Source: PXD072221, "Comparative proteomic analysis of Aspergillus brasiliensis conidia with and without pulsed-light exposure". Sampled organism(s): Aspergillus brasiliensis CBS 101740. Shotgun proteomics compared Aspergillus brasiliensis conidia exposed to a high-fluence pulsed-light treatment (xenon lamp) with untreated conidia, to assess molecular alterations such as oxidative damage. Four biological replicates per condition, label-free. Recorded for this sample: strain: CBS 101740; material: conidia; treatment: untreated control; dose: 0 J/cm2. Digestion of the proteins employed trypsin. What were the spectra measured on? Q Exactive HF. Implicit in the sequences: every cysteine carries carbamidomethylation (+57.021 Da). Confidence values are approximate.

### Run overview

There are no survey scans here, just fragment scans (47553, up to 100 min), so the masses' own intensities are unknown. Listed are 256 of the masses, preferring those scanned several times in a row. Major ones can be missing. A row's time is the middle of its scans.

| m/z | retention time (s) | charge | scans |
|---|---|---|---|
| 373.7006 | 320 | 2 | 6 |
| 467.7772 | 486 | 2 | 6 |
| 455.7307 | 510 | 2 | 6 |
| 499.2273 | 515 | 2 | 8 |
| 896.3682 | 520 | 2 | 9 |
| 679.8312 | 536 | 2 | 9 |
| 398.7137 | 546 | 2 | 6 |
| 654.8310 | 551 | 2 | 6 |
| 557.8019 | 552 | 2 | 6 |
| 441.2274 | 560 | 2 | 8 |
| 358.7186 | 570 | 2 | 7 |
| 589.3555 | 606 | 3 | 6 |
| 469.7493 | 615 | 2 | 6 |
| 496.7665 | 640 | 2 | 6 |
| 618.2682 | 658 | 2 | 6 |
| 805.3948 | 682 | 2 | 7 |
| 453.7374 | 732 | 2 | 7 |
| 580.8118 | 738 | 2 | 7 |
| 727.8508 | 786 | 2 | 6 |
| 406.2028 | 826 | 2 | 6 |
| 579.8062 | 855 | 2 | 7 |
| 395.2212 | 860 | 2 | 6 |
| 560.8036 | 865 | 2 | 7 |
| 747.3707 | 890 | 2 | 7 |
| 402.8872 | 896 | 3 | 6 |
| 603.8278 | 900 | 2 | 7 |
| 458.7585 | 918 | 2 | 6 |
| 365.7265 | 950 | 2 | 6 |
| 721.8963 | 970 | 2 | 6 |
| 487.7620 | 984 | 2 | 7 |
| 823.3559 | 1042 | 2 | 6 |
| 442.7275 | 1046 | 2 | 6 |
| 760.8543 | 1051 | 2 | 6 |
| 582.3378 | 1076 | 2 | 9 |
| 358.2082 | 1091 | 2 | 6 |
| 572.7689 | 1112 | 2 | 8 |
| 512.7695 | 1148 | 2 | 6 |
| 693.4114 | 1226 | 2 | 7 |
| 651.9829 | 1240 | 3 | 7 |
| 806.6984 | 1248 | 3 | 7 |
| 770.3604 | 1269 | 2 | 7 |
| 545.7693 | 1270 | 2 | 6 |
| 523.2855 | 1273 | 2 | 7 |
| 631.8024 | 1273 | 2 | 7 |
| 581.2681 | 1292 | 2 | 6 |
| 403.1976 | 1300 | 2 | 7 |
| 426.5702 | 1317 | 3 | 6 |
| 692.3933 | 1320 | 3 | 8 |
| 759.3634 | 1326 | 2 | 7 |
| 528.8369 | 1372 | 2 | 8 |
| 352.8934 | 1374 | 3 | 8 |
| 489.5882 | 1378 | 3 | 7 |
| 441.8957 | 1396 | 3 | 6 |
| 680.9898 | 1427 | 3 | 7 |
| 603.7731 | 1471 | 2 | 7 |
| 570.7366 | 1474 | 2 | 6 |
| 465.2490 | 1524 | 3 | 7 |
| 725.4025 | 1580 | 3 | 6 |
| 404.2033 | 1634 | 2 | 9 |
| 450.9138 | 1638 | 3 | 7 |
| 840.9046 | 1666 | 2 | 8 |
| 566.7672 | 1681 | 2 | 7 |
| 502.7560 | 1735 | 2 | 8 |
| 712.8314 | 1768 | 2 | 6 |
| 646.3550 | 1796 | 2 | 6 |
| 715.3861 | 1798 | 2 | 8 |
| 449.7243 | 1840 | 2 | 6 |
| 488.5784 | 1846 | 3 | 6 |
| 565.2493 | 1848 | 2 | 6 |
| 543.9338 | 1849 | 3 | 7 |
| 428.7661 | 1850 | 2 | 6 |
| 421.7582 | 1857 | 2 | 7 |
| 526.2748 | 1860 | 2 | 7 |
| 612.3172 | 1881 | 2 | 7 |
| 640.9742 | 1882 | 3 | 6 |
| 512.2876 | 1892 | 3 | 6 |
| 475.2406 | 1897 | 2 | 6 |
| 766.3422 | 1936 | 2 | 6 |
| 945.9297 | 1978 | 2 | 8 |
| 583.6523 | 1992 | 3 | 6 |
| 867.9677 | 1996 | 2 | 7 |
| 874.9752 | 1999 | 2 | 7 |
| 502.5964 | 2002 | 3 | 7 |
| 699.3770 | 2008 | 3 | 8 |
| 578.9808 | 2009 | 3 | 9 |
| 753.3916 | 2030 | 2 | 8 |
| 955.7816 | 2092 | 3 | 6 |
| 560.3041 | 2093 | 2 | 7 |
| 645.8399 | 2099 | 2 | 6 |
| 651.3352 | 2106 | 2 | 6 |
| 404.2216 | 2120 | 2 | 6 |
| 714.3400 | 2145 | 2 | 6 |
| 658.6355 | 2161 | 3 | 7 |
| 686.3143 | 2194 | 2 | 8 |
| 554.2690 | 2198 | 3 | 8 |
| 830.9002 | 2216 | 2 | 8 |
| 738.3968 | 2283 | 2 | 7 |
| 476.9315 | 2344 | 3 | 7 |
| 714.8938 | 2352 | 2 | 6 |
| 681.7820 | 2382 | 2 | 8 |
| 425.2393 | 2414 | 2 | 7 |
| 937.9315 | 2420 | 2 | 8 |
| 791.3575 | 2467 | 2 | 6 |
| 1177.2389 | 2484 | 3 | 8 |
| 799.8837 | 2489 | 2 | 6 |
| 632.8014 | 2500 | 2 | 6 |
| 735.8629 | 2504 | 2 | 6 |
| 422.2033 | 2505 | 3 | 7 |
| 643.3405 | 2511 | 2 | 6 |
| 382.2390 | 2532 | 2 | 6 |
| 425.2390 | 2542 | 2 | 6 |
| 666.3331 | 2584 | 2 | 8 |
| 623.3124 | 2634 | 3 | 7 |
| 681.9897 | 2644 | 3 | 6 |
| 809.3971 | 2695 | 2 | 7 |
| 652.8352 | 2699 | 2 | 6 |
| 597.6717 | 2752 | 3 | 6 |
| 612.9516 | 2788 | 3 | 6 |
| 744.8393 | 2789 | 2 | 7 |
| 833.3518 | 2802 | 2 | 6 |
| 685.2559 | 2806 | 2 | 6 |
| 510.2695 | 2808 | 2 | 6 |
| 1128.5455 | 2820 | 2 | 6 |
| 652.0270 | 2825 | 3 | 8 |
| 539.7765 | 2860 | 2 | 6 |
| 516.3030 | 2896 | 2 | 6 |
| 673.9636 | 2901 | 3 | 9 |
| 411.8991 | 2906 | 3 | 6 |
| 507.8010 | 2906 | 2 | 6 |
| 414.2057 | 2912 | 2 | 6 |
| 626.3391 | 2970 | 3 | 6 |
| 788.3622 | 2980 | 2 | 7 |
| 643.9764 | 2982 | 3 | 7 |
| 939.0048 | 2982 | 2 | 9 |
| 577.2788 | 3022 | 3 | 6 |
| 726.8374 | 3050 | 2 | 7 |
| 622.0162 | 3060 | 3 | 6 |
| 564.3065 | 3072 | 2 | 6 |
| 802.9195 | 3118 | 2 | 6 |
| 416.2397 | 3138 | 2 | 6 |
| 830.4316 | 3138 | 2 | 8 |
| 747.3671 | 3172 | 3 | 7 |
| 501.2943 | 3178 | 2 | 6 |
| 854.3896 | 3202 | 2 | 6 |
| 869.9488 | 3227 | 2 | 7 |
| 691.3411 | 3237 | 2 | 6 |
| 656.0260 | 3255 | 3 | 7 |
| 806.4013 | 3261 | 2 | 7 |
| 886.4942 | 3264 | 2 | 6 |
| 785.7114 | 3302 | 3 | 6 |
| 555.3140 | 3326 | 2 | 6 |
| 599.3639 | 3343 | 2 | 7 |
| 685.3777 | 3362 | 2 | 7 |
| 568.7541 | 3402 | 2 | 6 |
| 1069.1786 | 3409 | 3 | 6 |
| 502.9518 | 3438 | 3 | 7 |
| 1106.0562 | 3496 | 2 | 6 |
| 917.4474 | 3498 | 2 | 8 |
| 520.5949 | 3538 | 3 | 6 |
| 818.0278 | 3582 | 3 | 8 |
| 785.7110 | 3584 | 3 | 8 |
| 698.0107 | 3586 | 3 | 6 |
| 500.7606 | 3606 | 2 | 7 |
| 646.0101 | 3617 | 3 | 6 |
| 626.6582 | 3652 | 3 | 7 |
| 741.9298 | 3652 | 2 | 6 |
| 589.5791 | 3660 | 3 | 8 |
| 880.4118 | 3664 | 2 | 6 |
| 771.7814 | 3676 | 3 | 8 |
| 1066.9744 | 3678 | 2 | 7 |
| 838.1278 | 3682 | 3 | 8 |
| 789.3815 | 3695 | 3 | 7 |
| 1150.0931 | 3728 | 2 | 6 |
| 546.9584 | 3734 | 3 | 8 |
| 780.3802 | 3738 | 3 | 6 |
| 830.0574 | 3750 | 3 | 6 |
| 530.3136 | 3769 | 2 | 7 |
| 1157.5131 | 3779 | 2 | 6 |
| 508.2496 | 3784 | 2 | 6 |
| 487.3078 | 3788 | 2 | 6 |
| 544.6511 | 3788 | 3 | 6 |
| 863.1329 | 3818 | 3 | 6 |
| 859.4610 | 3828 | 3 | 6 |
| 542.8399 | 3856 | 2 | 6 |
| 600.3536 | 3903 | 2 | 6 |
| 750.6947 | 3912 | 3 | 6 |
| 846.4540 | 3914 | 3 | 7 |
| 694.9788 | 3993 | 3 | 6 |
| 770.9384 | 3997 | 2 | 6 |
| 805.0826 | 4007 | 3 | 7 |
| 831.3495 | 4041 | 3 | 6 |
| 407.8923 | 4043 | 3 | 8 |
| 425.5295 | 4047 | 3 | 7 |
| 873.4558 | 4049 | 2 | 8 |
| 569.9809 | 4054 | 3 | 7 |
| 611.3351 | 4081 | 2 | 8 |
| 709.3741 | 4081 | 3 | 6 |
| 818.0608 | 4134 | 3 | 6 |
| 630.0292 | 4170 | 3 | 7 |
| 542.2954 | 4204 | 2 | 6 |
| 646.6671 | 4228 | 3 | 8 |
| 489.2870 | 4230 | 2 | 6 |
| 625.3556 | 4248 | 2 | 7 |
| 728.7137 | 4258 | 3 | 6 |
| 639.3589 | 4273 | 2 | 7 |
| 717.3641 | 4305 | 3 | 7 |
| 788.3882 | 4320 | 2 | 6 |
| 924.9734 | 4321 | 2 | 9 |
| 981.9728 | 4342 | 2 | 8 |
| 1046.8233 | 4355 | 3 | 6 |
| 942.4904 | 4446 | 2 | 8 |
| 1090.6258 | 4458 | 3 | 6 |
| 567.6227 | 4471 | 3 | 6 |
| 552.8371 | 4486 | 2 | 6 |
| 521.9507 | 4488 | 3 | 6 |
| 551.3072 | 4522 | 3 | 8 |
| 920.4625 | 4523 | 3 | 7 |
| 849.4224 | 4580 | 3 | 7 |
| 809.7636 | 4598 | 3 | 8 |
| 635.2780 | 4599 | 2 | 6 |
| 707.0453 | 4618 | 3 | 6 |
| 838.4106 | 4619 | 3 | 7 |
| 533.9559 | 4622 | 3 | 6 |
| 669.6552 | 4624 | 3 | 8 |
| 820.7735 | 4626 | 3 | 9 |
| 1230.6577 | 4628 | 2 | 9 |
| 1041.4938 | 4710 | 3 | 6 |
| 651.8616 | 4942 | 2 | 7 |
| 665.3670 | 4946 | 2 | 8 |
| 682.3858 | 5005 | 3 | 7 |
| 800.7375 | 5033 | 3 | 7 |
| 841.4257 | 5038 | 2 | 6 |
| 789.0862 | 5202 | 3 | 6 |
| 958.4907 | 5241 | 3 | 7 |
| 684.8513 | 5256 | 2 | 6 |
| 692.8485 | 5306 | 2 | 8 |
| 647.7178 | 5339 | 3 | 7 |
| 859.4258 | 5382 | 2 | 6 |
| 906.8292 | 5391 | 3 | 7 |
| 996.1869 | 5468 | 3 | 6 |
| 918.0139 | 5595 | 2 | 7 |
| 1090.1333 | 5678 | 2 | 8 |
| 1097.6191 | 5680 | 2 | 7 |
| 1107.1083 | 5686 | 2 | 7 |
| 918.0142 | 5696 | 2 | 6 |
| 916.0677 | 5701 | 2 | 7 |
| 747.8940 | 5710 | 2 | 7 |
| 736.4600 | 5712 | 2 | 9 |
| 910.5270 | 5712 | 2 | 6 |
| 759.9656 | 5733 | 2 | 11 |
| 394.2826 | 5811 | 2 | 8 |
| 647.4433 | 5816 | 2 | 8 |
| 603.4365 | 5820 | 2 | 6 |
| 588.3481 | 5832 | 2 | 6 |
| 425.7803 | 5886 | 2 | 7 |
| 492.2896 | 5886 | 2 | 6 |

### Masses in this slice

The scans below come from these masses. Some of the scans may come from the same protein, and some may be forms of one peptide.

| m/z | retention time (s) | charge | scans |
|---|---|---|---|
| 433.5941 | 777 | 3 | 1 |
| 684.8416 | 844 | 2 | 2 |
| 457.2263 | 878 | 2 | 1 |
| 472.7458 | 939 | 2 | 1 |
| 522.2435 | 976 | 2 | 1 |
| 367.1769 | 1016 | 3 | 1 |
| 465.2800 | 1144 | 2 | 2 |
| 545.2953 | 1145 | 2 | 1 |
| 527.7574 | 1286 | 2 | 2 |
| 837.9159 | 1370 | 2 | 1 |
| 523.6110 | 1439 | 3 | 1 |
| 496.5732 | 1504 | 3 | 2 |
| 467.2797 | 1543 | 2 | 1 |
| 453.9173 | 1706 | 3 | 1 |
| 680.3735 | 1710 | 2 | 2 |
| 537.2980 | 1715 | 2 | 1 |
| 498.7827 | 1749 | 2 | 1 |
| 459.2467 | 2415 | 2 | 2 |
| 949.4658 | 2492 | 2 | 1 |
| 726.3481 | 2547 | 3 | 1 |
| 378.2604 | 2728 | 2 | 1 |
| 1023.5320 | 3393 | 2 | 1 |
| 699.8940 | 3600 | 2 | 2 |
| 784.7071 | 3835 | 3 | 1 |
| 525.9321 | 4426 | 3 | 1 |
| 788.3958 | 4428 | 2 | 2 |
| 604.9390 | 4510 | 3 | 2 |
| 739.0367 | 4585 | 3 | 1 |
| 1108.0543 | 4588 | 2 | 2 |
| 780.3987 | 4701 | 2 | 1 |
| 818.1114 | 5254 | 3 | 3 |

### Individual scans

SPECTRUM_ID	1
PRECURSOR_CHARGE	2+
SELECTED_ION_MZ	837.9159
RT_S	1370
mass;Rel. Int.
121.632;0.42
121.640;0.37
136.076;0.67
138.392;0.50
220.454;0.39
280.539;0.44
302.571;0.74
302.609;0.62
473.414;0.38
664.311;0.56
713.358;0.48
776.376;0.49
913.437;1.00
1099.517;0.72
Candidate peptides:
1) AVYNKWHETELER [probable, 90%]
From: Stress response protein ish1 (ASPBRDRAFT_125142, A0A1L9UJN0)
Annotated peaks:
* 136.08 = imm. Y
* 776.38 = y6
* 913.44 = y7
* 1099.52 = y8

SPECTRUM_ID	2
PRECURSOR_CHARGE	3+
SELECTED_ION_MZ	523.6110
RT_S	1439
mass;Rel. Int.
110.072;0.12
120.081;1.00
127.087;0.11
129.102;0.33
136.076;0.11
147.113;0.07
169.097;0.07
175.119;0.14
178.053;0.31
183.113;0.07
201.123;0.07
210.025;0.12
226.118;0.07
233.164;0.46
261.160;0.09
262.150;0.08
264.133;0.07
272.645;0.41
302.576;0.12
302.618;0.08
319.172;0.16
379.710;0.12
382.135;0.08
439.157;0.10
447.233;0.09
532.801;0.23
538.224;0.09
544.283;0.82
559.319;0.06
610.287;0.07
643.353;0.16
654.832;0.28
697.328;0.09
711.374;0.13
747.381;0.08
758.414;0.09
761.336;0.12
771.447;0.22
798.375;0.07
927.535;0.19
Candidate peptides:
1) FLDEHGVKVPQGSR [secure, 99%]
From: Stress response protein ish1 (ASPBRDRAFT_125142, A0A1L9UJN0)
Annotated peaks:
* 110.07 = imm. H
* 120.08 = imm. F
* 175.12 = y1
* 226.12 = internal-PQ
* 233.16 = a2
* 261.16 = b2
* 262.15 = y2
* 264.13 = y5-NH3^2+
* 272.65 = y5^2+
* 319.17 = y3
* 382.14 = internal-DEH
* 439.16 = internal-DEHG
* 447.23 = y4
* 532.80 = y10^2+
* 544.28 = y5
* 643.35 = y6
* 654.83 = y12^2+
* 711.37 = y13^2+
* 771.45 = y7
* 798.38 = b7
* 927.54 = y9

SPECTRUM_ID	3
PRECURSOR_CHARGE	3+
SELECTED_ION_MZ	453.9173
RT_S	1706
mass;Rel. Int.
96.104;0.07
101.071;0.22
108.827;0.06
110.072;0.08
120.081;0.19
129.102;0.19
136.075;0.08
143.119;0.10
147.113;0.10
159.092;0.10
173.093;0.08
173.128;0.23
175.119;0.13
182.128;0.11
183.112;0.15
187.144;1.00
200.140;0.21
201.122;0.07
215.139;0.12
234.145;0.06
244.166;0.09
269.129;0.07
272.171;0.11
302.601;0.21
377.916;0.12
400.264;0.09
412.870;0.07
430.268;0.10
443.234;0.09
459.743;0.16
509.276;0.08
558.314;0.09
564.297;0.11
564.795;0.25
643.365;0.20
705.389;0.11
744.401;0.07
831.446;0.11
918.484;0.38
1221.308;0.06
Candidate peptides:
1) TLQVSSTGWKPR [secure, 99%]
From: MIF4G domain-containing protein (ASPBRDRAFT_195873, A0A1L9UJ41)
Annotated peaks:
* 101.07 = imm. Q
* 159.09 = imm. W
* 175.12 = y1
* 187.14 = a2
* 215.14 = b2
* 272.17 = y2
* 400.26 = y3
* 459.74 = y8^2+
* 509.28 = y9^2+
* 564.30 = y10-H2O^2+
* 564.80 = y10-NH3^2+
* 643.37 = y5
* 831.45 = y7
* 918.48 = y8

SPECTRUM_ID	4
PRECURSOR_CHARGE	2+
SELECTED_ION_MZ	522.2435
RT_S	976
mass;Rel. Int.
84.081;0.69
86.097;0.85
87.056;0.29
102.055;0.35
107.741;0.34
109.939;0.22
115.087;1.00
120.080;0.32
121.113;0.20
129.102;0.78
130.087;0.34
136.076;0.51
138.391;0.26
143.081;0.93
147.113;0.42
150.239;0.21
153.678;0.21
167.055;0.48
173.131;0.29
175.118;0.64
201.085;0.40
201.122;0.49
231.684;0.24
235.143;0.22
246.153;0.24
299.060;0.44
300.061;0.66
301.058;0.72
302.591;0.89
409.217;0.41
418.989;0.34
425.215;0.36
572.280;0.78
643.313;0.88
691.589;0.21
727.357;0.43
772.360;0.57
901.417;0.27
Candidate peptides:
1) AAEEAYYAR [secure, 99%]
From: MIF4G domain-containing protein (ASPBRDRAFT_195873, A0A1L9UJ41)
Annotated peaks:
* 102.06 = imm. E
* 115.09 = a2
* 136.08 = imm. Y
* 143.08 = b2
* 175.12 = y1
* 246.15 = y2
* 409.22 = y3
* 572.28 = y4
* 643.31 = y5
* 772.36 = y6
* 901.42 = y7

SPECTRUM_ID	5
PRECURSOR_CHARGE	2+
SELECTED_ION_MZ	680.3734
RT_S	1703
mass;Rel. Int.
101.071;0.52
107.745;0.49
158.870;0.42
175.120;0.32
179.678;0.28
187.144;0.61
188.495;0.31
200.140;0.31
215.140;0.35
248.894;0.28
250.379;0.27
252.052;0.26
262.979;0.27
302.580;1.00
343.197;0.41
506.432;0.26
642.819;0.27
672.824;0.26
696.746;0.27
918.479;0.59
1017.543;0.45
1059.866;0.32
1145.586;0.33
The same neutral mass as scan 3, in a different charge state and at about the same time. The peaks in common include scan 3's b2, y1 and y8.
Candidate peptides:
1) TLQVSSTGWKPR [probable, 90%]
From: MIF4G domain-containing protein (ASPBRDRAFT_195873, A0A1L9UJ41)
Annotated peaks:
* 101.07 = imm. Q
* 175.12 = y1
* 187.14 = a2
* 215.14 = b2
* 343.20 = b3
* 918.48 = y8
* 1017.54 = y9
* 1145.59 = y10

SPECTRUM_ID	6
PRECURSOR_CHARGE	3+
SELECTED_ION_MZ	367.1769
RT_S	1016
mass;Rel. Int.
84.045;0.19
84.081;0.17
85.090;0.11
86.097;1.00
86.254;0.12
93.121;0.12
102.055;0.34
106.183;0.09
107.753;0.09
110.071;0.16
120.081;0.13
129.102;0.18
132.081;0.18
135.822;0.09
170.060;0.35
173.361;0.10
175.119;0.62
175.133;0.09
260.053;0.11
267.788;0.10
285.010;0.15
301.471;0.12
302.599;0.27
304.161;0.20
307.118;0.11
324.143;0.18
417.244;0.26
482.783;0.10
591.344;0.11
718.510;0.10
Candidate peptides:
1) WHETELER [probable, 95%]
From: Stress response protein ish1 (ASPBRDRAFT_125142, A0A1L9UJN0)
Annotated peaks:
* 84.05 = imm. E-H2O
* 86.10 = imm. L/I
* 102.06 = imm. E
* 110.07 = imm. H
* 175.12 = y1
* 304.16 = y2
* 324.14 = b2
* 417.24 = y3

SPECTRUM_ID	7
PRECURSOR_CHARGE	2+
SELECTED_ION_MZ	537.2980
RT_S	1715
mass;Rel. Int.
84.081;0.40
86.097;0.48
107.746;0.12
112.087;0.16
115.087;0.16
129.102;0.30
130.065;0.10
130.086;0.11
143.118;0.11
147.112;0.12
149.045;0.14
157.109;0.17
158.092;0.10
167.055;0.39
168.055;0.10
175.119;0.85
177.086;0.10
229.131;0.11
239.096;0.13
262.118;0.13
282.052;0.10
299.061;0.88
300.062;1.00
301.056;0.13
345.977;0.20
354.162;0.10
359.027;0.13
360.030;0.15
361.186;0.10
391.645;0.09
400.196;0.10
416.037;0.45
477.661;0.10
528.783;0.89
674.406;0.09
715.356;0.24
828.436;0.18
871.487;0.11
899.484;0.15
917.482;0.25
Candidate peptides:
1) RNELMALAR [secure, 99%]
From: Stress response protein ish1 (ASPBRDRAFT_125142, A0A1L9UJN0)
Annotated peaks:
* 86.10 = imm. L/I
* 112.09 = imm. R-NH3
* 157.11 = y1-H2O
* 158.09 = y1-NH3
* 175.12 = y1
* 229.13 = y2-NH3
* 400.20 = b3
* 528.78 = prec-NH3^2+
* 674.41 = y6
* 715.36 = b6
* 828.44 = b7
* 871.49 = a8
* 899.48 = b8
* 917.48 = y8

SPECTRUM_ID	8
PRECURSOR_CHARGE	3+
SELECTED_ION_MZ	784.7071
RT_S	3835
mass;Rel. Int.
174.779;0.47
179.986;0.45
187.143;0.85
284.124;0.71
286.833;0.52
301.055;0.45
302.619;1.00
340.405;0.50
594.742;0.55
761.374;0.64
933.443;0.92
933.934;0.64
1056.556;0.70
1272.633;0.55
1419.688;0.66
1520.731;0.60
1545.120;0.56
Candidate peptides:
1) AATGWSAWTFDTWDTEHLKK as its M+1 isotope [uncertain, 60%]
2) something unlisted [uncertain, 40%]
From: Stress response protein ish1 (ASPBRDRAFT_125142, A0A1L9UJN0), if the peptide is right
Annotated peaks:
* 1056.56 = y8
* 1272.63 = y10
* 1419.69 = y11
* 1520.73 = y12

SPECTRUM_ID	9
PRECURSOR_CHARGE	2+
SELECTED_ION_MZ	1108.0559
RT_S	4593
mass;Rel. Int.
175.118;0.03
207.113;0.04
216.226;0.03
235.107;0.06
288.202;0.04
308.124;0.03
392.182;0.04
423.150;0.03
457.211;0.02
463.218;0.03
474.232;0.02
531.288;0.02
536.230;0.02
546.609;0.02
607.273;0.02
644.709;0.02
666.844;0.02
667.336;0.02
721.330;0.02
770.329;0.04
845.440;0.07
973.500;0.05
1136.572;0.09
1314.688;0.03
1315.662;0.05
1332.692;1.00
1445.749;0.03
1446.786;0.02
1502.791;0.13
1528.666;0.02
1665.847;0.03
Candidate peptides:
1) AYLDSYGIPVYQGSGINELR [secure, 99%]
From: Stress response protein ish1 (ASPBRDRAFT_125142, A0A1L9UJN0)
Annotated peaks:
* 175.12 = y1
* 207.11 = a2
* 235.11 = b2
* 288.20 = y2
* 308.12 = internal-SYG
* 392.18 = internal-YLD
* 423.15 = internal-DSYG
* 463.22 = b4
* 531.29 = y4
* 666.84 = y12^2+
* 770.33 = b7
* 845.44 = y8
* 973.50 = y9
* 1136.57 = y10
* 1314.69 = y12-H2O
* 1315.66 = y12-NH3
* 1332.69 = y12
* 1445.75 = y13
* 1502.79 = y14
* 1665.85 = y15

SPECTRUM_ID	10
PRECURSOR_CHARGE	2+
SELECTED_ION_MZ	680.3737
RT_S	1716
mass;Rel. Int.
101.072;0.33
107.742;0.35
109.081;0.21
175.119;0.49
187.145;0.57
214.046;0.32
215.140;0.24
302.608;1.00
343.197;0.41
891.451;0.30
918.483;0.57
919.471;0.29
Same precursor as scan 5 and at about the same time. The peaks in common include scan 5's b2, b3, y1 and y8.
Candidate peptides:
1) TLQVSSTGWKPR [probable, 90%]
From: MIF4G domain-containing protein (ASPBRDRAFT_195873, A0A1L9UJ41)
Annotated peaks:
* 101.07 = imm. Q
* 175.12 = y1
* 187.15 = a2
* 215.14 = b2
* 343.20 = b3
* 918.48 = y8

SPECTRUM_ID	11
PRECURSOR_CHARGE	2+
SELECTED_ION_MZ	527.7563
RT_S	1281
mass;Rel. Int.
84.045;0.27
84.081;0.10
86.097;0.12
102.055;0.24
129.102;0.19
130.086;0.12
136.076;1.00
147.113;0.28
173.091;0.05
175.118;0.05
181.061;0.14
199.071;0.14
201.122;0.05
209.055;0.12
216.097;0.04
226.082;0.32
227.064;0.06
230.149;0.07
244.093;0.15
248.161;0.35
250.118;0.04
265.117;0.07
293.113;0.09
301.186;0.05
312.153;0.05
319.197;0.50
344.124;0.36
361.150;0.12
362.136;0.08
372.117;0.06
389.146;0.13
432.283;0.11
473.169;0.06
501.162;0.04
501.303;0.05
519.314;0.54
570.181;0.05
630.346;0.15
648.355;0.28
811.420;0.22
Candidate peptides:
1) ENYESIATK [secure, 99%]
From: Stress response protein ish1 (ASPBRDRAFT_125142, A0A1L9UJN0)
Annotated peaks:
* 84.05 = imm. E-H2O
* 84.08 = imm. K-NH3
* 86.10 = imm. L/I
* 102.06 = a1
* 129.10 = y1-H2O
* 130.09 = y1-NH3
* 136.08 = imm. Y
* 147.11 = y1
* 173.09 = internal-AT
* 201.12 = internal-SI
* 216.10 = a2
* 226.08 = b2-H2O
* 227.06 = b2-NH3
* 230.15 = y2-H2O
* 244.09 = b2
* 248.16 = y2
* 265.12 = internal-YE-CO
* 293.11 = internal-YE
* 301.19 = y3-H2O
* 319.20 = y3
* 389.15 = b3-H2O
* 432.28 = y4
* 501.30 = y5-H2O
* 519.31 = y5
* 630.35 = y6-H2O
* 648.36 = y6
* 811.42 = y7

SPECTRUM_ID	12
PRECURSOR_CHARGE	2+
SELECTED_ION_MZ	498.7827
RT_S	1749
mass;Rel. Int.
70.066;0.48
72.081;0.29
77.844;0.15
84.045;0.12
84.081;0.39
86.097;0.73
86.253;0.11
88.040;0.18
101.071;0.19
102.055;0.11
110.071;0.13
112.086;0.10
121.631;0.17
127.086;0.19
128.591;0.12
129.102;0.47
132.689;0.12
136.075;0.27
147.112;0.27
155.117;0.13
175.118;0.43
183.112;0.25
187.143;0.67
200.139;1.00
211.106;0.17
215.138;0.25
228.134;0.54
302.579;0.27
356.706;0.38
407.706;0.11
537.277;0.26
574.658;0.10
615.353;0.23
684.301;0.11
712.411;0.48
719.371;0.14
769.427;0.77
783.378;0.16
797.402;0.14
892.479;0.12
Candidate peptides:
1) NLGPGGNLVR [favoured, 80%]
2) something unlisted [outside chance, 20%]
From: MIF4G domain-containing protein (ASPBRDRAFT_195873, A0A1L9UJ41), if the peptide is right
Annotated peaks:
* 70.07 = imm. P
* 72.08 = imm. V
* 86.10 = imm. L/I
* 112.09 = imm. R-NH3
* 175.12 = y1
* 200.14 = a2
* 211.11 = b2-NH3
* 228.13 = b2
* 356.71 = y7^2+
* 615.35 = y6
* 712.41 = y7
* 769.43 = y8

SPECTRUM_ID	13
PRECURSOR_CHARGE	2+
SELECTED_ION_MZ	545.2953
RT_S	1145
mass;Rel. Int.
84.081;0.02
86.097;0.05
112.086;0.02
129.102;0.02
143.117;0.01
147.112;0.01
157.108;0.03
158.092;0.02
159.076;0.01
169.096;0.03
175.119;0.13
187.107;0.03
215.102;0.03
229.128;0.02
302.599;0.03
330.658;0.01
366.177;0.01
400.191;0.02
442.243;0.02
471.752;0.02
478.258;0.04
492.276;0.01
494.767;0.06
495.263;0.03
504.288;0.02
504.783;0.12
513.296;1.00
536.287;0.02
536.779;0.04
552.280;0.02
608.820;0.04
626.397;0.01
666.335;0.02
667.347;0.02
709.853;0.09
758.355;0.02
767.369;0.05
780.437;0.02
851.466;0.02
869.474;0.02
Candidate peptides:
1) RNELM(ox)ALAR [secure, 98%]
From: Stress response protein ish1 (ASPBRDRAFT_125142, A0A1L9UJN0)
Annotated peaks:
* 86.10 = imm. L/I
* 112.09 = imm. R-NH3
* 157.11 = y1-H2O
* 158.09 = y1-NH3
* 175.12 = y1
* 229.13 = y2-NH3
* 330.66 = b5^2+
* 366.18 = b6^2+
* 400.19 = b3
* 495.26 = b4-H2O
* 513.30 = prec-CH4SO^2+
* 536.29 = prec-H2O^2+
* 536.78 = prec-NH3^2+
* 626.40 = y6-CH4SO
* 780.44 = b7-CH4SO

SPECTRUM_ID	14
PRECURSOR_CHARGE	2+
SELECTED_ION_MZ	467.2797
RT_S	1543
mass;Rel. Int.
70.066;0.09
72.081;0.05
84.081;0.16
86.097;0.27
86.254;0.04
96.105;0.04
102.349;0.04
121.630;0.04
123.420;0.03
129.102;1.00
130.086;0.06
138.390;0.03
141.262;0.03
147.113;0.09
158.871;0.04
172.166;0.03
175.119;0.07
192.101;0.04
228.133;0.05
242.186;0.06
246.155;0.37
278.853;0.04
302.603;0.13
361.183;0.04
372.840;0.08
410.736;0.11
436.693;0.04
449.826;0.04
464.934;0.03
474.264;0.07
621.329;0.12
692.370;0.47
Candidate peptides:
1) LKAFLDAR [secure, 99%]
From: Stress response protein ish1 (ASPBRDRAFT_125142, A0A1L9UJN0)
Annotated peaks:
* 84.08 = imm. K-NH3
* 86.10 = imm. L/I
* 175.12 = y1
* 242.19 = b2
* 246.16 = y2
* 361.18 = y3
* 410.74 = y7^2+
* 474.26 = y4
* 621.33 = y5
* 692.37 = y6

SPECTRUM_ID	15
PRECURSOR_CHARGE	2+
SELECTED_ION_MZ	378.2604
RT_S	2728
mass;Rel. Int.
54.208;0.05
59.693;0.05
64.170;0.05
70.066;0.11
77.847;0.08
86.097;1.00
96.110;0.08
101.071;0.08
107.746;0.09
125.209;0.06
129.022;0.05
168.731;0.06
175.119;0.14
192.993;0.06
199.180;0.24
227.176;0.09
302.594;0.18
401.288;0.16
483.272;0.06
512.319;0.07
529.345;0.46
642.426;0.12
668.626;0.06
Candidate peptides:
1) LLIAGLR [uncertain, 55%]
2) something unlisted [uncertain, 45%]
From: Geranylgeranyl pyrophosphate synthase (ASPBRDRAFT_59374, A0A1L9U5J8), if the peptide is right
Annotated peaks:
* 86.10 = imm. L/I
* 175.12 = y1
* 199.18 = a2
* 227.18 = b2
* 512.32 = y5-NH3
* 529.35 = y5
* 642.43 = y6

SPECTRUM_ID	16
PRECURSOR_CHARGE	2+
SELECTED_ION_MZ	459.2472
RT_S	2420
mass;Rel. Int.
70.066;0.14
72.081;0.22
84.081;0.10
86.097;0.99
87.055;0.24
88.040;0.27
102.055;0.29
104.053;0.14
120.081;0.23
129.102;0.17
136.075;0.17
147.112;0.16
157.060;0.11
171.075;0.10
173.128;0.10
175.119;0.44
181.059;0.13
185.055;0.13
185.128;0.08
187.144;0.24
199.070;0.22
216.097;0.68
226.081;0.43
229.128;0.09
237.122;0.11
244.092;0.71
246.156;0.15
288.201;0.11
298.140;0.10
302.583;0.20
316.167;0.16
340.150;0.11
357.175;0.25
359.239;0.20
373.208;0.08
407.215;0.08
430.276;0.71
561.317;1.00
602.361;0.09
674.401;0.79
Compared with scan 7, this peptide measures about 156.10 Da lighter. Shared peaks include that scan's y1 and y6. Moved by the same mass: scan 7's b3 to 244.09 (b2 here).
Candidate peptides:
1) NELMALAR [secure, 99%]
From: Stress response protein ish1 (ASPBRDRAFT_125142, A0A1L9UJN0)
Annotated peaks:
* 86.10 = imm. L/I
* 87.06 = a1
* 102.06 = imm. E
* 104.05 = imm. M
* 175.12 = y1
* 185.13 = internal-AL
* 216.10 = a2
* 226.08 = b2-H2O
* 229.13 = y2-NH3
* 244.09 = b2
* 246.16 = y2
* 316.17 = internal-LMA
* 340.15 = b3-NH3
* 357.18 = b3
* 359.24 = y3
* 430.28 = y4
* 561.32 = y5
* 674.40 = y6

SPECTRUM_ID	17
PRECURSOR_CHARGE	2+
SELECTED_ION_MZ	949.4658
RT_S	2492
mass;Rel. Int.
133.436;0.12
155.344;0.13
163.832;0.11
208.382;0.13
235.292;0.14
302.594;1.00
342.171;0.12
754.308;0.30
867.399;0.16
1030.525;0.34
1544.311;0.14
Candidate peptides:
1) WLSDHDIPYPSPADRK as its M+1 isotope [uncertain, 60%]
2) something unlisted [uncertain, 40%]
From: Stress response protein ish1 (ASPBRDRAFT_125142, A0A1L9UJN0), if the peptide is right
Annotated peaks:
* 754.31 = b6
* 867.40 = b7
* 1030.53 = y9

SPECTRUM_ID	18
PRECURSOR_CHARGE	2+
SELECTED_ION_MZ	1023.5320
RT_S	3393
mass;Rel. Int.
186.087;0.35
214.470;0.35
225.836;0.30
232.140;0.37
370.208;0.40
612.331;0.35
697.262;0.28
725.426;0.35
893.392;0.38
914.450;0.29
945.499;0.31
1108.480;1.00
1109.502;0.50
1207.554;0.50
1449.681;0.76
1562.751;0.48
Candidate peptides:
1) IAGQLLEIVSQSKDESDGR as its M+1 isotope [probable, 90%]
From: MIF4G domain-containing protein (ASPBRDRAFT_195873, A0A1L9UJ41)
Annotated peaks:
* 186.09 = internal-GQ
* 232.14 = y2
* 370.21 = b4
* 725.43 = b7
* 893.39 = y8
* 1108.48 = y10
* 1207.55 = y11
* 1449.68 = y13
* 1562.75 = y14

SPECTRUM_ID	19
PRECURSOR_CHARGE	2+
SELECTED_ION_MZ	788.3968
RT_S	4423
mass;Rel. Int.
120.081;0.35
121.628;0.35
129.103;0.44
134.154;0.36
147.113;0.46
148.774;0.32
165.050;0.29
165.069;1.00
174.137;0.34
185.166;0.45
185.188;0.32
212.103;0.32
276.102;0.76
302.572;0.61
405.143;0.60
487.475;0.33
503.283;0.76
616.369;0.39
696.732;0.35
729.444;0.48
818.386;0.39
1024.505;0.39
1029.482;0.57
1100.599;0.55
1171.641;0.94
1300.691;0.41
Candidate peptides:
1) M(ox)QEAGQWLLDQLK [secure, 99%]
From: Stress response protein ish1 (ASPBRDRAFT_125142, A0A1L9UJN0)
Annotated peaks:
* 129.10 = y1-H2O
* 147.11 = y1
* 212.10 = b2-CH4SO
* 276.10 = b2
* 405.14 = b3
* 503.28 = y4
* 616.37 = y5
* 729.44 = y6
* 1100.60 = y9
* 1171.64 = y10
* 1300.69 = y11

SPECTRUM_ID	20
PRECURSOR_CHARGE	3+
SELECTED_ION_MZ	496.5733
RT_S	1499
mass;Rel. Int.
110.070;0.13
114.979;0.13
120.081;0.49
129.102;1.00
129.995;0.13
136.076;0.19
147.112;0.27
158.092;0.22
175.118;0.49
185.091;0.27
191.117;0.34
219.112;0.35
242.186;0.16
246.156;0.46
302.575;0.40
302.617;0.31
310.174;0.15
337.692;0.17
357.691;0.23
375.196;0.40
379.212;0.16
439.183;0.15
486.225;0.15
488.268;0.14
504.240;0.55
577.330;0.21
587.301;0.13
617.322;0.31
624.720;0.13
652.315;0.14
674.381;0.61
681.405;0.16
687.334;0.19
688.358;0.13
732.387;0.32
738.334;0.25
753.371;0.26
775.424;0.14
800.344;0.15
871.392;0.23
Candidate peptides:
1) NAEREAEALEEAR [secure, 99%]
From: MIF4G domain-containing protein (ASPBRDRAFT_195873, A0A1L9UJ41)
Annotated peaks:
* 158.09 = a2
* 175.12 = y1
* 246.16 = y2
* 375.20 = y3
* 486.23 = y4-H2O
* 504.24 = y4
* 587.30 = y10^2+
* 617.32 = y5
* 687.33 = y12^2+
* 688.36 = y6
* 800.34 = b7
* 871.39 = b8

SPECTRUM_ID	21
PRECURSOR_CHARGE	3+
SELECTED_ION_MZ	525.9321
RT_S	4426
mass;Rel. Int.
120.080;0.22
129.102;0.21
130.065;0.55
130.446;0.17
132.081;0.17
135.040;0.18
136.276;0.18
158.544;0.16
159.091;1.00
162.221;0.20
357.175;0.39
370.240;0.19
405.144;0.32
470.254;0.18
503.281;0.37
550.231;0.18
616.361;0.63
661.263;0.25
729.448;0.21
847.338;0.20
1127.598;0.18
The same neutral mass as scan 19, in a different charge state and at about the same time. Shared peaks include scan 19's b3, y4, y5 and y6.
Candidate peptides:
1) M(ox)QEAGQWLLDQLK [probable, 90%]
From: Stress response protein ish1 (ASPBRDRAFT_125142, A0A1L9UJN0)
Annotated peaks:
* 129.10 = y1-H2O
* 159.09 = imm. W
* 357.18 = internal-LDQ
* 405.14 = b3
* 503.28 = y4
* 616.36 = y5
* 661.26 = b6
* 729.45 = y6
* 847.34 = b7

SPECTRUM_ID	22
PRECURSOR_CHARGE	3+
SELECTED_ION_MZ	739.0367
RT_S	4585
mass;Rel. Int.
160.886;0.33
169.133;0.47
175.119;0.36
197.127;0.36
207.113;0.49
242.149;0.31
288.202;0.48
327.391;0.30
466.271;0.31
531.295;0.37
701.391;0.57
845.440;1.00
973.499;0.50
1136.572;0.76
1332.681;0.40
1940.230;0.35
Same neutral mass as scan 9, at another charge and at about the same time. Shared peaks include that scan's y1, y2, y4, y8, y9, y10 and y12.
Candidate peptides:
1) AYLDSYGIPVYQGSGINELR [probable, 90%]
From: Stress response protein ish1 (ASPBRDRAFT_125142, A0A1L9UJN0)
Annotated peaks:
* 169.13 = internal-PV-CO
* 175.12 = y1
* 197.13 = internal-PV
* 207.11 = a2
* 288.20 = y2
* 531.30 = y4
* 701.39 = y6
* 845.44 = y8
* 973.50 = y9
* 1136.57 = y10
* 1332.68 = y12

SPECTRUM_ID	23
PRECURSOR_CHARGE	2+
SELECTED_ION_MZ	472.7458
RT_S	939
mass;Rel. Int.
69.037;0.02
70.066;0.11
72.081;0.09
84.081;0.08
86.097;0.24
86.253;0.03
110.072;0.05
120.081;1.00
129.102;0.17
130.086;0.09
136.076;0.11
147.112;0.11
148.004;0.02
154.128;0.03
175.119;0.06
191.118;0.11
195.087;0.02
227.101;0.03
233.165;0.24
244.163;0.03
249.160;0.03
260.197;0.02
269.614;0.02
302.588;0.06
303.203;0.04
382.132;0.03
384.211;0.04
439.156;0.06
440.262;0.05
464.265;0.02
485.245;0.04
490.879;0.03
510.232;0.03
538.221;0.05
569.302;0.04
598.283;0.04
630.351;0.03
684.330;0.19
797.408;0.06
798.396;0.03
Candidate peptides:
1) FLDEHGVK [secure, 99%]
From: Stress response protein ish1 (ASPBRDRAFT_125142, A0A1L9UJN0)
Annotated peaks:
* 72.08 = imm. V
* 84.08 = imm. K-NH3
* 86.10 = imm. L/I
* 110.07 = imm. H
* 120.08 = imm. F
* 129.10 = y1-H2O
* 130.09 = y1-NH3
* 147.11 = y1
* 195.09 = internal-HG
* 233.17 = a2
* 303.20 = y3
* 382.13 = internal-DEH
* 439.16 = internal-DEHG
* 440.26 = y4
* 569.30 = y5
* 684.33 = y6
* 797.41 = y7

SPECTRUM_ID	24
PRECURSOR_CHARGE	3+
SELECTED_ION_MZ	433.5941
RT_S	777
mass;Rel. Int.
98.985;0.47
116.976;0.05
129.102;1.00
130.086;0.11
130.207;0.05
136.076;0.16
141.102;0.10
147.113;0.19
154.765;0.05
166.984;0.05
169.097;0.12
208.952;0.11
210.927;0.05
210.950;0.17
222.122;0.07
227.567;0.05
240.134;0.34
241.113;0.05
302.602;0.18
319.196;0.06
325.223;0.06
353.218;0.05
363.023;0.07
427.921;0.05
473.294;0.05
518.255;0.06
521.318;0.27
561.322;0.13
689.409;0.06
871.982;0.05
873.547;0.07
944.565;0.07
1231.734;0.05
Candidate peptides:
1) EKPAALKLETAK [secure, 99%]
From: MIF4G domain-containing protein (ASPBRDRAFT_195873, A0A1L9UJ41)
Annotated peaks:
* 129.10 = y1-H2O
* 130.09 = y1-NH3
* 147.11 = y1
* 169.10 = b3-H2O^2+
* 240.13 = b2-H2O
* 319.20 = y3
* 353.22 = internal-PAAL
* 427.92 = prec-NH3^3+
* 521.32 = y10^2+
* 561.32 = y5
* 689.41 = y6
* 873.55 = y8
* 944.57 = y9

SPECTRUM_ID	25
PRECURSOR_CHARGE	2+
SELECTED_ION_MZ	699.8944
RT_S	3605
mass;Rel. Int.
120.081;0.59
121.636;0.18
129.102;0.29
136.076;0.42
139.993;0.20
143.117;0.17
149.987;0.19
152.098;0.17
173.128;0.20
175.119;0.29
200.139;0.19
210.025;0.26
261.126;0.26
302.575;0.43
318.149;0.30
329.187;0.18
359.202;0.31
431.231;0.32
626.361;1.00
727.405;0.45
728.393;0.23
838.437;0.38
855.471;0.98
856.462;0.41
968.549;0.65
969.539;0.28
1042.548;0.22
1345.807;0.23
Candidate peptides:
1) IGLM(ox)IQTPGLPSR [secure, 99%]
From: MIF4G domain-containing protein (ASPBRDRAFT_195873, A0A1L9UJ41)
Annotated peaks:
* 143.12 = a2
* 175.12 = y1
* 261.13 = internal-LM(ox)
* 318.15 = internal-GLM(ox)
* 359.20 = y3
* 431.23 = b4
* 626.36 = y6
* 727.41 = y7
* 838.44 = y8-NH3
* 855.47 = y8
* 968.55 = y9

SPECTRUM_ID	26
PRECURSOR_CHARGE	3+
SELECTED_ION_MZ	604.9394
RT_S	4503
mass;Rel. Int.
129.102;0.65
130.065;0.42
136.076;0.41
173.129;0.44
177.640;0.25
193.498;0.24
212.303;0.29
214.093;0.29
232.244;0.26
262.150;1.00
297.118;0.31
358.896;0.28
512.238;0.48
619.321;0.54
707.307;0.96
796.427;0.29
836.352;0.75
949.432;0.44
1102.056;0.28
Candidate peptides:
1) AQDSFDTVIEGWSDSR [probable, 90%]
From: Stress response protein ish1 (ASPBRDRAFT_125142, A0A1L9UJN0)
Annotated peaks:
* 262.15 = y2
* 297.12 = b3-H2O
* 707.31 = y6
* 836.35 = y7
* 949.43 = y8

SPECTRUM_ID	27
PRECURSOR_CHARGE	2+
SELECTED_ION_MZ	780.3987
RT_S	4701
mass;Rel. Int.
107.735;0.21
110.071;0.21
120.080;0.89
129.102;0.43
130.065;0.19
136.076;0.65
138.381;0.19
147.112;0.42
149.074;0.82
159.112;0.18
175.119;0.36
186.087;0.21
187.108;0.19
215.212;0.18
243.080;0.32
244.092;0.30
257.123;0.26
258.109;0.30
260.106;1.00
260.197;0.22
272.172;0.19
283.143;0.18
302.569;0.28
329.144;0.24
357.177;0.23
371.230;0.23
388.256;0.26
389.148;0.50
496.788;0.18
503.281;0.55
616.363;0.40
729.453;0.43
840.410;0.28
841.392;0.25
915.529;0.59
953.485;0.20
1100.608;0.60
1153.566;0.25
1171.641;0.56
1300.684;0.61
Against scan 21, the neutral mass is about 15.99 Da lighter. Recurring here: scan 21's y4, y5 and y6. Shifted by that mass: that scan's b3 to 389.15.
Candidate peptides:
1) MQEAGQWLLDQLK [secure, 99%]
From: Stress response protein ish1 (ASPBRDRAFT_125142, A0A1L9UJN0)
Annotated peaks:
* 129.10 = y1-H2O
* 147.11 = y1
* 186.09 = internal-GQ
* 243.08 = b2-NH3
* 244.09 = internal-DQ
* 257.12 = internal-AGQ
* 258.11 = internal-QE
* 260.11 = b2
* 260.20 = y2
* 329.14 = internal-QEA
* 357.18 = internal-LDQ
* 371.23 = y3-NH3
* 388.26 = y3
* 389.15 = b3
* 503.28 = y4
* 616.36 = y5
* 729.45 = y6
* 915.53 = y7
* 1100.61 = y9
* 1171.64 = y10
* 1300.68 = y11

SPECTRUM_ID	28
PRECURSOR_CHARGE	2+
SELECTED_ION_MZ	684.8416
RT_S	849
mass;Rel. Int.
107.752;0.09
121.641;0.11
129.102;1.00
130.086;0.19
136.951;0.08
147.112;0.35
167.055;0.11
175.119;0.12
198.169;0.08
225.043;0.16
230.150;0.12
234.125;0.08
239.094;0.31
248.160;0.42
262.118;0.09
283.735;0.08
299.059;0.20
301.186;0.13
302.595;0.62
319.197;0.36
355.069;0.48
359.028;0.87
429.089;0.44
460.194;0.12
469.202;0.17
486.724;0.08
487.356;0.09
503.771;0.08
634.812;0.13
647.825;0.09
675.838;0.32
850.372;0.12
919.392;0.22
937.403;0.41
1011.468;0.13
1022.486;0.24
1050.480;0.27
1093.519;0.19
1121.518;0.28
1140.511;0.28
Against scan 11, the neutral mass is about 314.17 Da heavier. Recurring here: that scan's y1, y2 and y3.
Candidate peptides:
1) SARENYESIATK [probable, 90%]
From: Stress response protein ish1 (ASPBRDRAFT_125142, A0A1L9UJN0)
Annotated peaks:
* 129.10 = y1-H2O
* 130.09 = y1-NH3
* 147.11 = y1
* 230.15 = y2-H2O
* 248.16 = y2
* 301.19 = y3-H2O
* 319.20 = y3
* 460.19 = b8-H2O^2+
* 469.20 = b8^2+
* 675.84 = prec-H2O^2+
* 850.37 = b7
* 919.39 = b8-H2O
* 937.40 = b8
* 1022.49 = a9
* 1050.48 = b9
* 1093.52 = a10
* 1121.52 = b10

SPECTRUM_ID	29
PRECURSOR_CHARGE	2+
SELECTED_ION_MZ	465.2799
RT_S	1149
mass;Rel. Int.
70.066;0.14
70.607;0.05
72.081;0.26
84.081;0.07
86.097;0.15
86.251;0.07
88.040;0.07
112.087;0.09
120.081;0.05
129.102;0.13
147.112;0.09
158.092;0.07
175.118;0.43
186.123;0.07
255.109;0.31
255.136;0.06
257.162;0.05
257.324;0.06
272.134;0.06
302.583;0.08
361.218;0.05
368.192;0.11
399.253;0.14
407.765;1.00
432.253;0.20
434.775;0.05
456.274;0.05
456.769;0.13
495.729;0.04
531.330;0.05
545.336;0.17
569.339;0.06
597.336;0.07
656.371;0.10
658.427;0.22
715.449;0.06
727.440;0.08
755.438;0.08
Candidate peptides:
1) DRLIASVR [secure, 99%]
From: Stress response protein ish1 (ASPBRDRAFT_125142, A0A1L9UJN0)
Annotated peaks:
* 72.08 = imm. V
* 86.10 = imm. L/I
* 88.04 = a1
* 112.09 = imm. R-NH3
* 158.09 = y1-NH3
* 175.12 = y1
* 255.11 = b2-NH3
* 257.16 = y2-NH3
* 272.13 = b2
* 361.22 = y3
* 368.19 = b3-NH3
* 399.25 = y7-NH3^2+
* 407.77 = y7^2+
* 432.25 = y4
* 456.27 = prec-H2O^2+
* 456.77 = prec-NH3^2+
* 545.34 = y5
* 569.34 = b5
* 656.37 = b6
* 658.43 = y6
* 727.44 = a7
* 755.44 = b7

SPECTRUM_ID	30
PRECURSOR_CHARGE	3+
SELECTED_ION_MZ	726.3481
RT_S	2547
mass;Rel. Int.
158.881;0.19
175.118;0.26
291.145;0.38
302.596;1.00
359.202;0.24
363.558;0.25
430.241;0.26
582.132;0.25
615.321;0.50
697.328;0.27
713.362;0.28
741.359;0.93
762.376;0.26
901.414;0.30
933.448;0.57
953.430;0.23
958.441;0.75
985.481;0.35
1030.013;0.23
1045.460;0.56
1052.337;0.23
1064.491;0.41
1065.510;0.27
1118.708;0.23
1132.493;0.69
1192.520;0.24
Candidate peptides:
1) NSSRPGAAPFQMGNFGQAPSR [secure, 99%]
From: MIF4G domain-containing protein (ASPBRDRAFT_195873, A0A1L9UJ41)
Annotated peaks:
* 175.12 = y1
* 291.15 = b6-H2O^2+
* 359.20 = y3
* 430.24 = y4
* 615.32 = y6
* 713.36 = a8
* 741.36 = b8
* 933.45 = y9
* 958.44 = b19^2+
* 985.48 = b10
* 1064.49 = y10

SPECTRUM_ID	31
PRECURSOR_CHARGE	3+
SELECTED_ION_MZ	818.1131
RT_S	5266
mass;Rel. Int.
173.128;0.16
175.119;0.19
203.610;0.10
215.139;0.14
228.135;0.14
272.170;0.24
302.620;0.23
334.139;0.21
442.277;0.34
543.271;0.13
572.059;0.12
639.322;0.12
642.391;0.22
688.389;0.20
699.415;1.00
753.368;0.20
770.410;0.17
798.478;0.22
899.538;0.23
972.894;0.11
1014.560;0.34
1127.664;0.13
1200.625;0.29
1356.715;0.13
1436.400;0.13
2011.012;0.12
Candidate peptides: unassigned

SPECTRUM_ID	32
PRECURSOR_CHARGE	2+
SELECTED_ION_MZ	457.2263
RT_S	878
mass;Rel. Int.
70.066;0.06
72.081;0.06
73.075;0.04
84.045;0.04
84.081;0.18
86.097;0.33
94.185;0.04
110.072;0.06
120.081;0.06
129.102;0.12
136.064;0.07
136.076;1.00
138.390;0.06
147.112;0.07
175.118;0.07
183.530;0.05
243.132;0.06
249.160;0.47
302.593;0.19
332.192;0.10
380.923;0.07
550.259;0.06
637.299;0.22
Candidate peptides:
1) YLSSMNAK [favoured, 75%]
2) something unlisted [outside chance, 25%]
From: Stress response protein ish1 (ASPBRDRAFT_125142, A0A1L9UJN0), if the peptide is right
Annotated peaks:
* 84.08 = imm. K-NH3
* 86.10 = imm. L/I
* 129.10 = y1-H2O
* 136.08 = imm. Y
* 147.11 = y1
* 249.16 = a2
* 332.19 = y3
* 550.26 = y5
* 637.30 = y6

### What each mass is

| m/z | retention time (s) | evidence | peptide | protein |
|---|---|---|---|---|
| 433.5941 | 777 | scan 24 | EKPAALKLETAK | MIF4G domain-containing protein (A0A1L9UJ41) |
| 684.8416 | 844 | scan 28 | SARENYESIATK | Stress response protein ish1 (A0A1L9UJN0) |
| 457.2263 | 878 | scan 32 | YLSSMNAK (uncertain) | Stress response protein ish1 (A0A1L9UJN0), if the peptide is right |
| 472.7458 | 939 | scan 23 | FLDEHGVK | Stress response protein ish1 (A0A1L9UJN0) |
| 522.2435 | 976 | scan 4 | AAEEAYYAR | MIF4G domain-containing protein (A0A1L9UJ41) |
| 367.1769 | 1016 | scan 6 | WHETELER | Stress response protein ish1 (A0A1L9UJN0) |
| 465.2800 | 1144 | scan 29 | DRLIASVR | Stress response protein ish1 (A0A1L9UJN0) |
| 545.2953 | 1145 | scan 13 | RNELM(ox)ALAR | Stress response protein ish1 (A0A1L9UJN0) |
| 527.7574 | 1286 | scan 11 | ENYESIATK | Stress response protein ish1 (A0A1L9UJN0) |
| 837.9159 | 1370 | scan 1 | AVYNKWHETELER | Stress response protein ish1 (A0A1L9UJN0) |
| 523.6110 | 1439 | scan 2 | FLDEHGVKVPQGSR | Stress response protein ish1 (A0A1L9UJN0) |
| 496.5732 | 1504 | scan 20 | NAEREAEALEEAR | MIF4G domain-containing protein (A0A1L9UJ41) |
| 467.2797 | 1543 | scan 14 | LKAFLDAR | Stress response protein ish1 (A0A1L9UJN0) |
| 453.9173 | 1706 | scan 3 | TLQVSSTGWKPR | MIF4G domain-containing protein (A0A1L9UJ41) |
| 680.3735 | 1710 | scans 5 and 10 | TLQVSSTGWKPR | MIF4G domain-containing protein (A0A1L9UJ41) |
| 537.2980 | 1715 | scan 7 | RNELMALAR | Stress response protein ish1 (A0A1L9UJN0) |
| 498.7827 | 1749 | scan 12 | NLGPGGNLVR (uncertain) | MIF4G domain-containing protein (A0A1L9UJ41), if the peptide is right |
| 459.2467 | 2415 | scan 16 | NELMALAR | Stress response protein ish1 (A0A1L9UJN0) |
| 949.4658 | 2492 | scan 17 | WLSDHDIPYPSPADRK as its M+1 isotope (uncertain) | Stress response protein ish1 (A0A1L9UJN0), if the peptide is right |
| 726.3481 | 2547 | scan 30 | NSSRPGAAPFQMGNFGQAPSR | MIF4G domain-containing protein (A0A1L9UJ41) |
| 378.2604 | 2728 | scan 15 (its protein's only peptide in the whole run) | LLIAGLR (uncertain) | Geranylgeranyl pyrophosphate synthase (A0A1L9U5J8), if the peptide is right (rests on one peptide) |
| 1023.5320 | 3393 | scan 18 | IAGQLLEIVSQSKDESDGR as its M+1 isotope | MIF4G domain-containing protein (A0A1L9UJ41) |
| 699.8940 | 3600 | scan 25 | IGLM(ox)IQTPGLPSR | MIF4G domain-containing protein (A0A1L9UJ41) |
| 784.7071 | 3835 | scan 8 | AATGWSAWTFDTWDTEHLKK as its M+1 isotope (uncertain) | Stress response protein ish1 (A0A1L9UJN0), if the peptide is right |
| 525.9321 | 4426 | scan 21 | M(ox)QEAGQWLLDQLK | Stress response protein ish1 (A0A1L9UJN0) |
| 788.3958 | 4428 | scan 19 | M(ox)QEAGQWLLDQLK | Stress response protein ish1 (A0A1L9UJN0) |
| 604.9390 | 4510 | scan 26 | AQDSFDTVIEGWSDSR | Stress response protein ish1 (A0A1L9UJN0) |
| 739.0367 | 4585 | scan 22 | AYLDSYGIPVYQGSGINELR | Stress response protein ish1 (A0A1L9UJN0) |
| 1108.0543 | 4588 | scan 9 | AYLDSYGIPVYQGSGINELR | Stress response protein ish1 (A0A1L9UJN0) |
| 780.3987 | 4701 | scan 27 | MQEAGQWLLDQLK | Stress response protein ish1 (A0A1L9UJN0) |
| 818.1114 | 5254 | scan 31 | unknown | - |

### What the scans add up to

- Scans 1, 2, 6, 7, 9, 11, 13, 14, 16, 19, 21, 22, 23, 26, 27, 28 and 29: 13 peptides of Stress response protein ish1 (ASPBRDRAFT_125142, A0A1L9UJN0). These scans cover residues 28-40, 124-135, 174-181, 225-247, 294-317, 428-447 and 472-484 of its 527 residues. Scans 8, 17 and 32 may belong here too.
- Scans 3, 4, 5, 10, 18, 20, 24, 25 and 30: 7 peptides of MIF4G domain-containing protein (ASPBRDRAFT_195873, A0A1L9UJ41). These scans cover residues 738-746, 771-783, 844-855, 954-974, 1074-1085, 1129-1147 and 1323-1335 of its 1542 residues. Scan 12 may belong here too.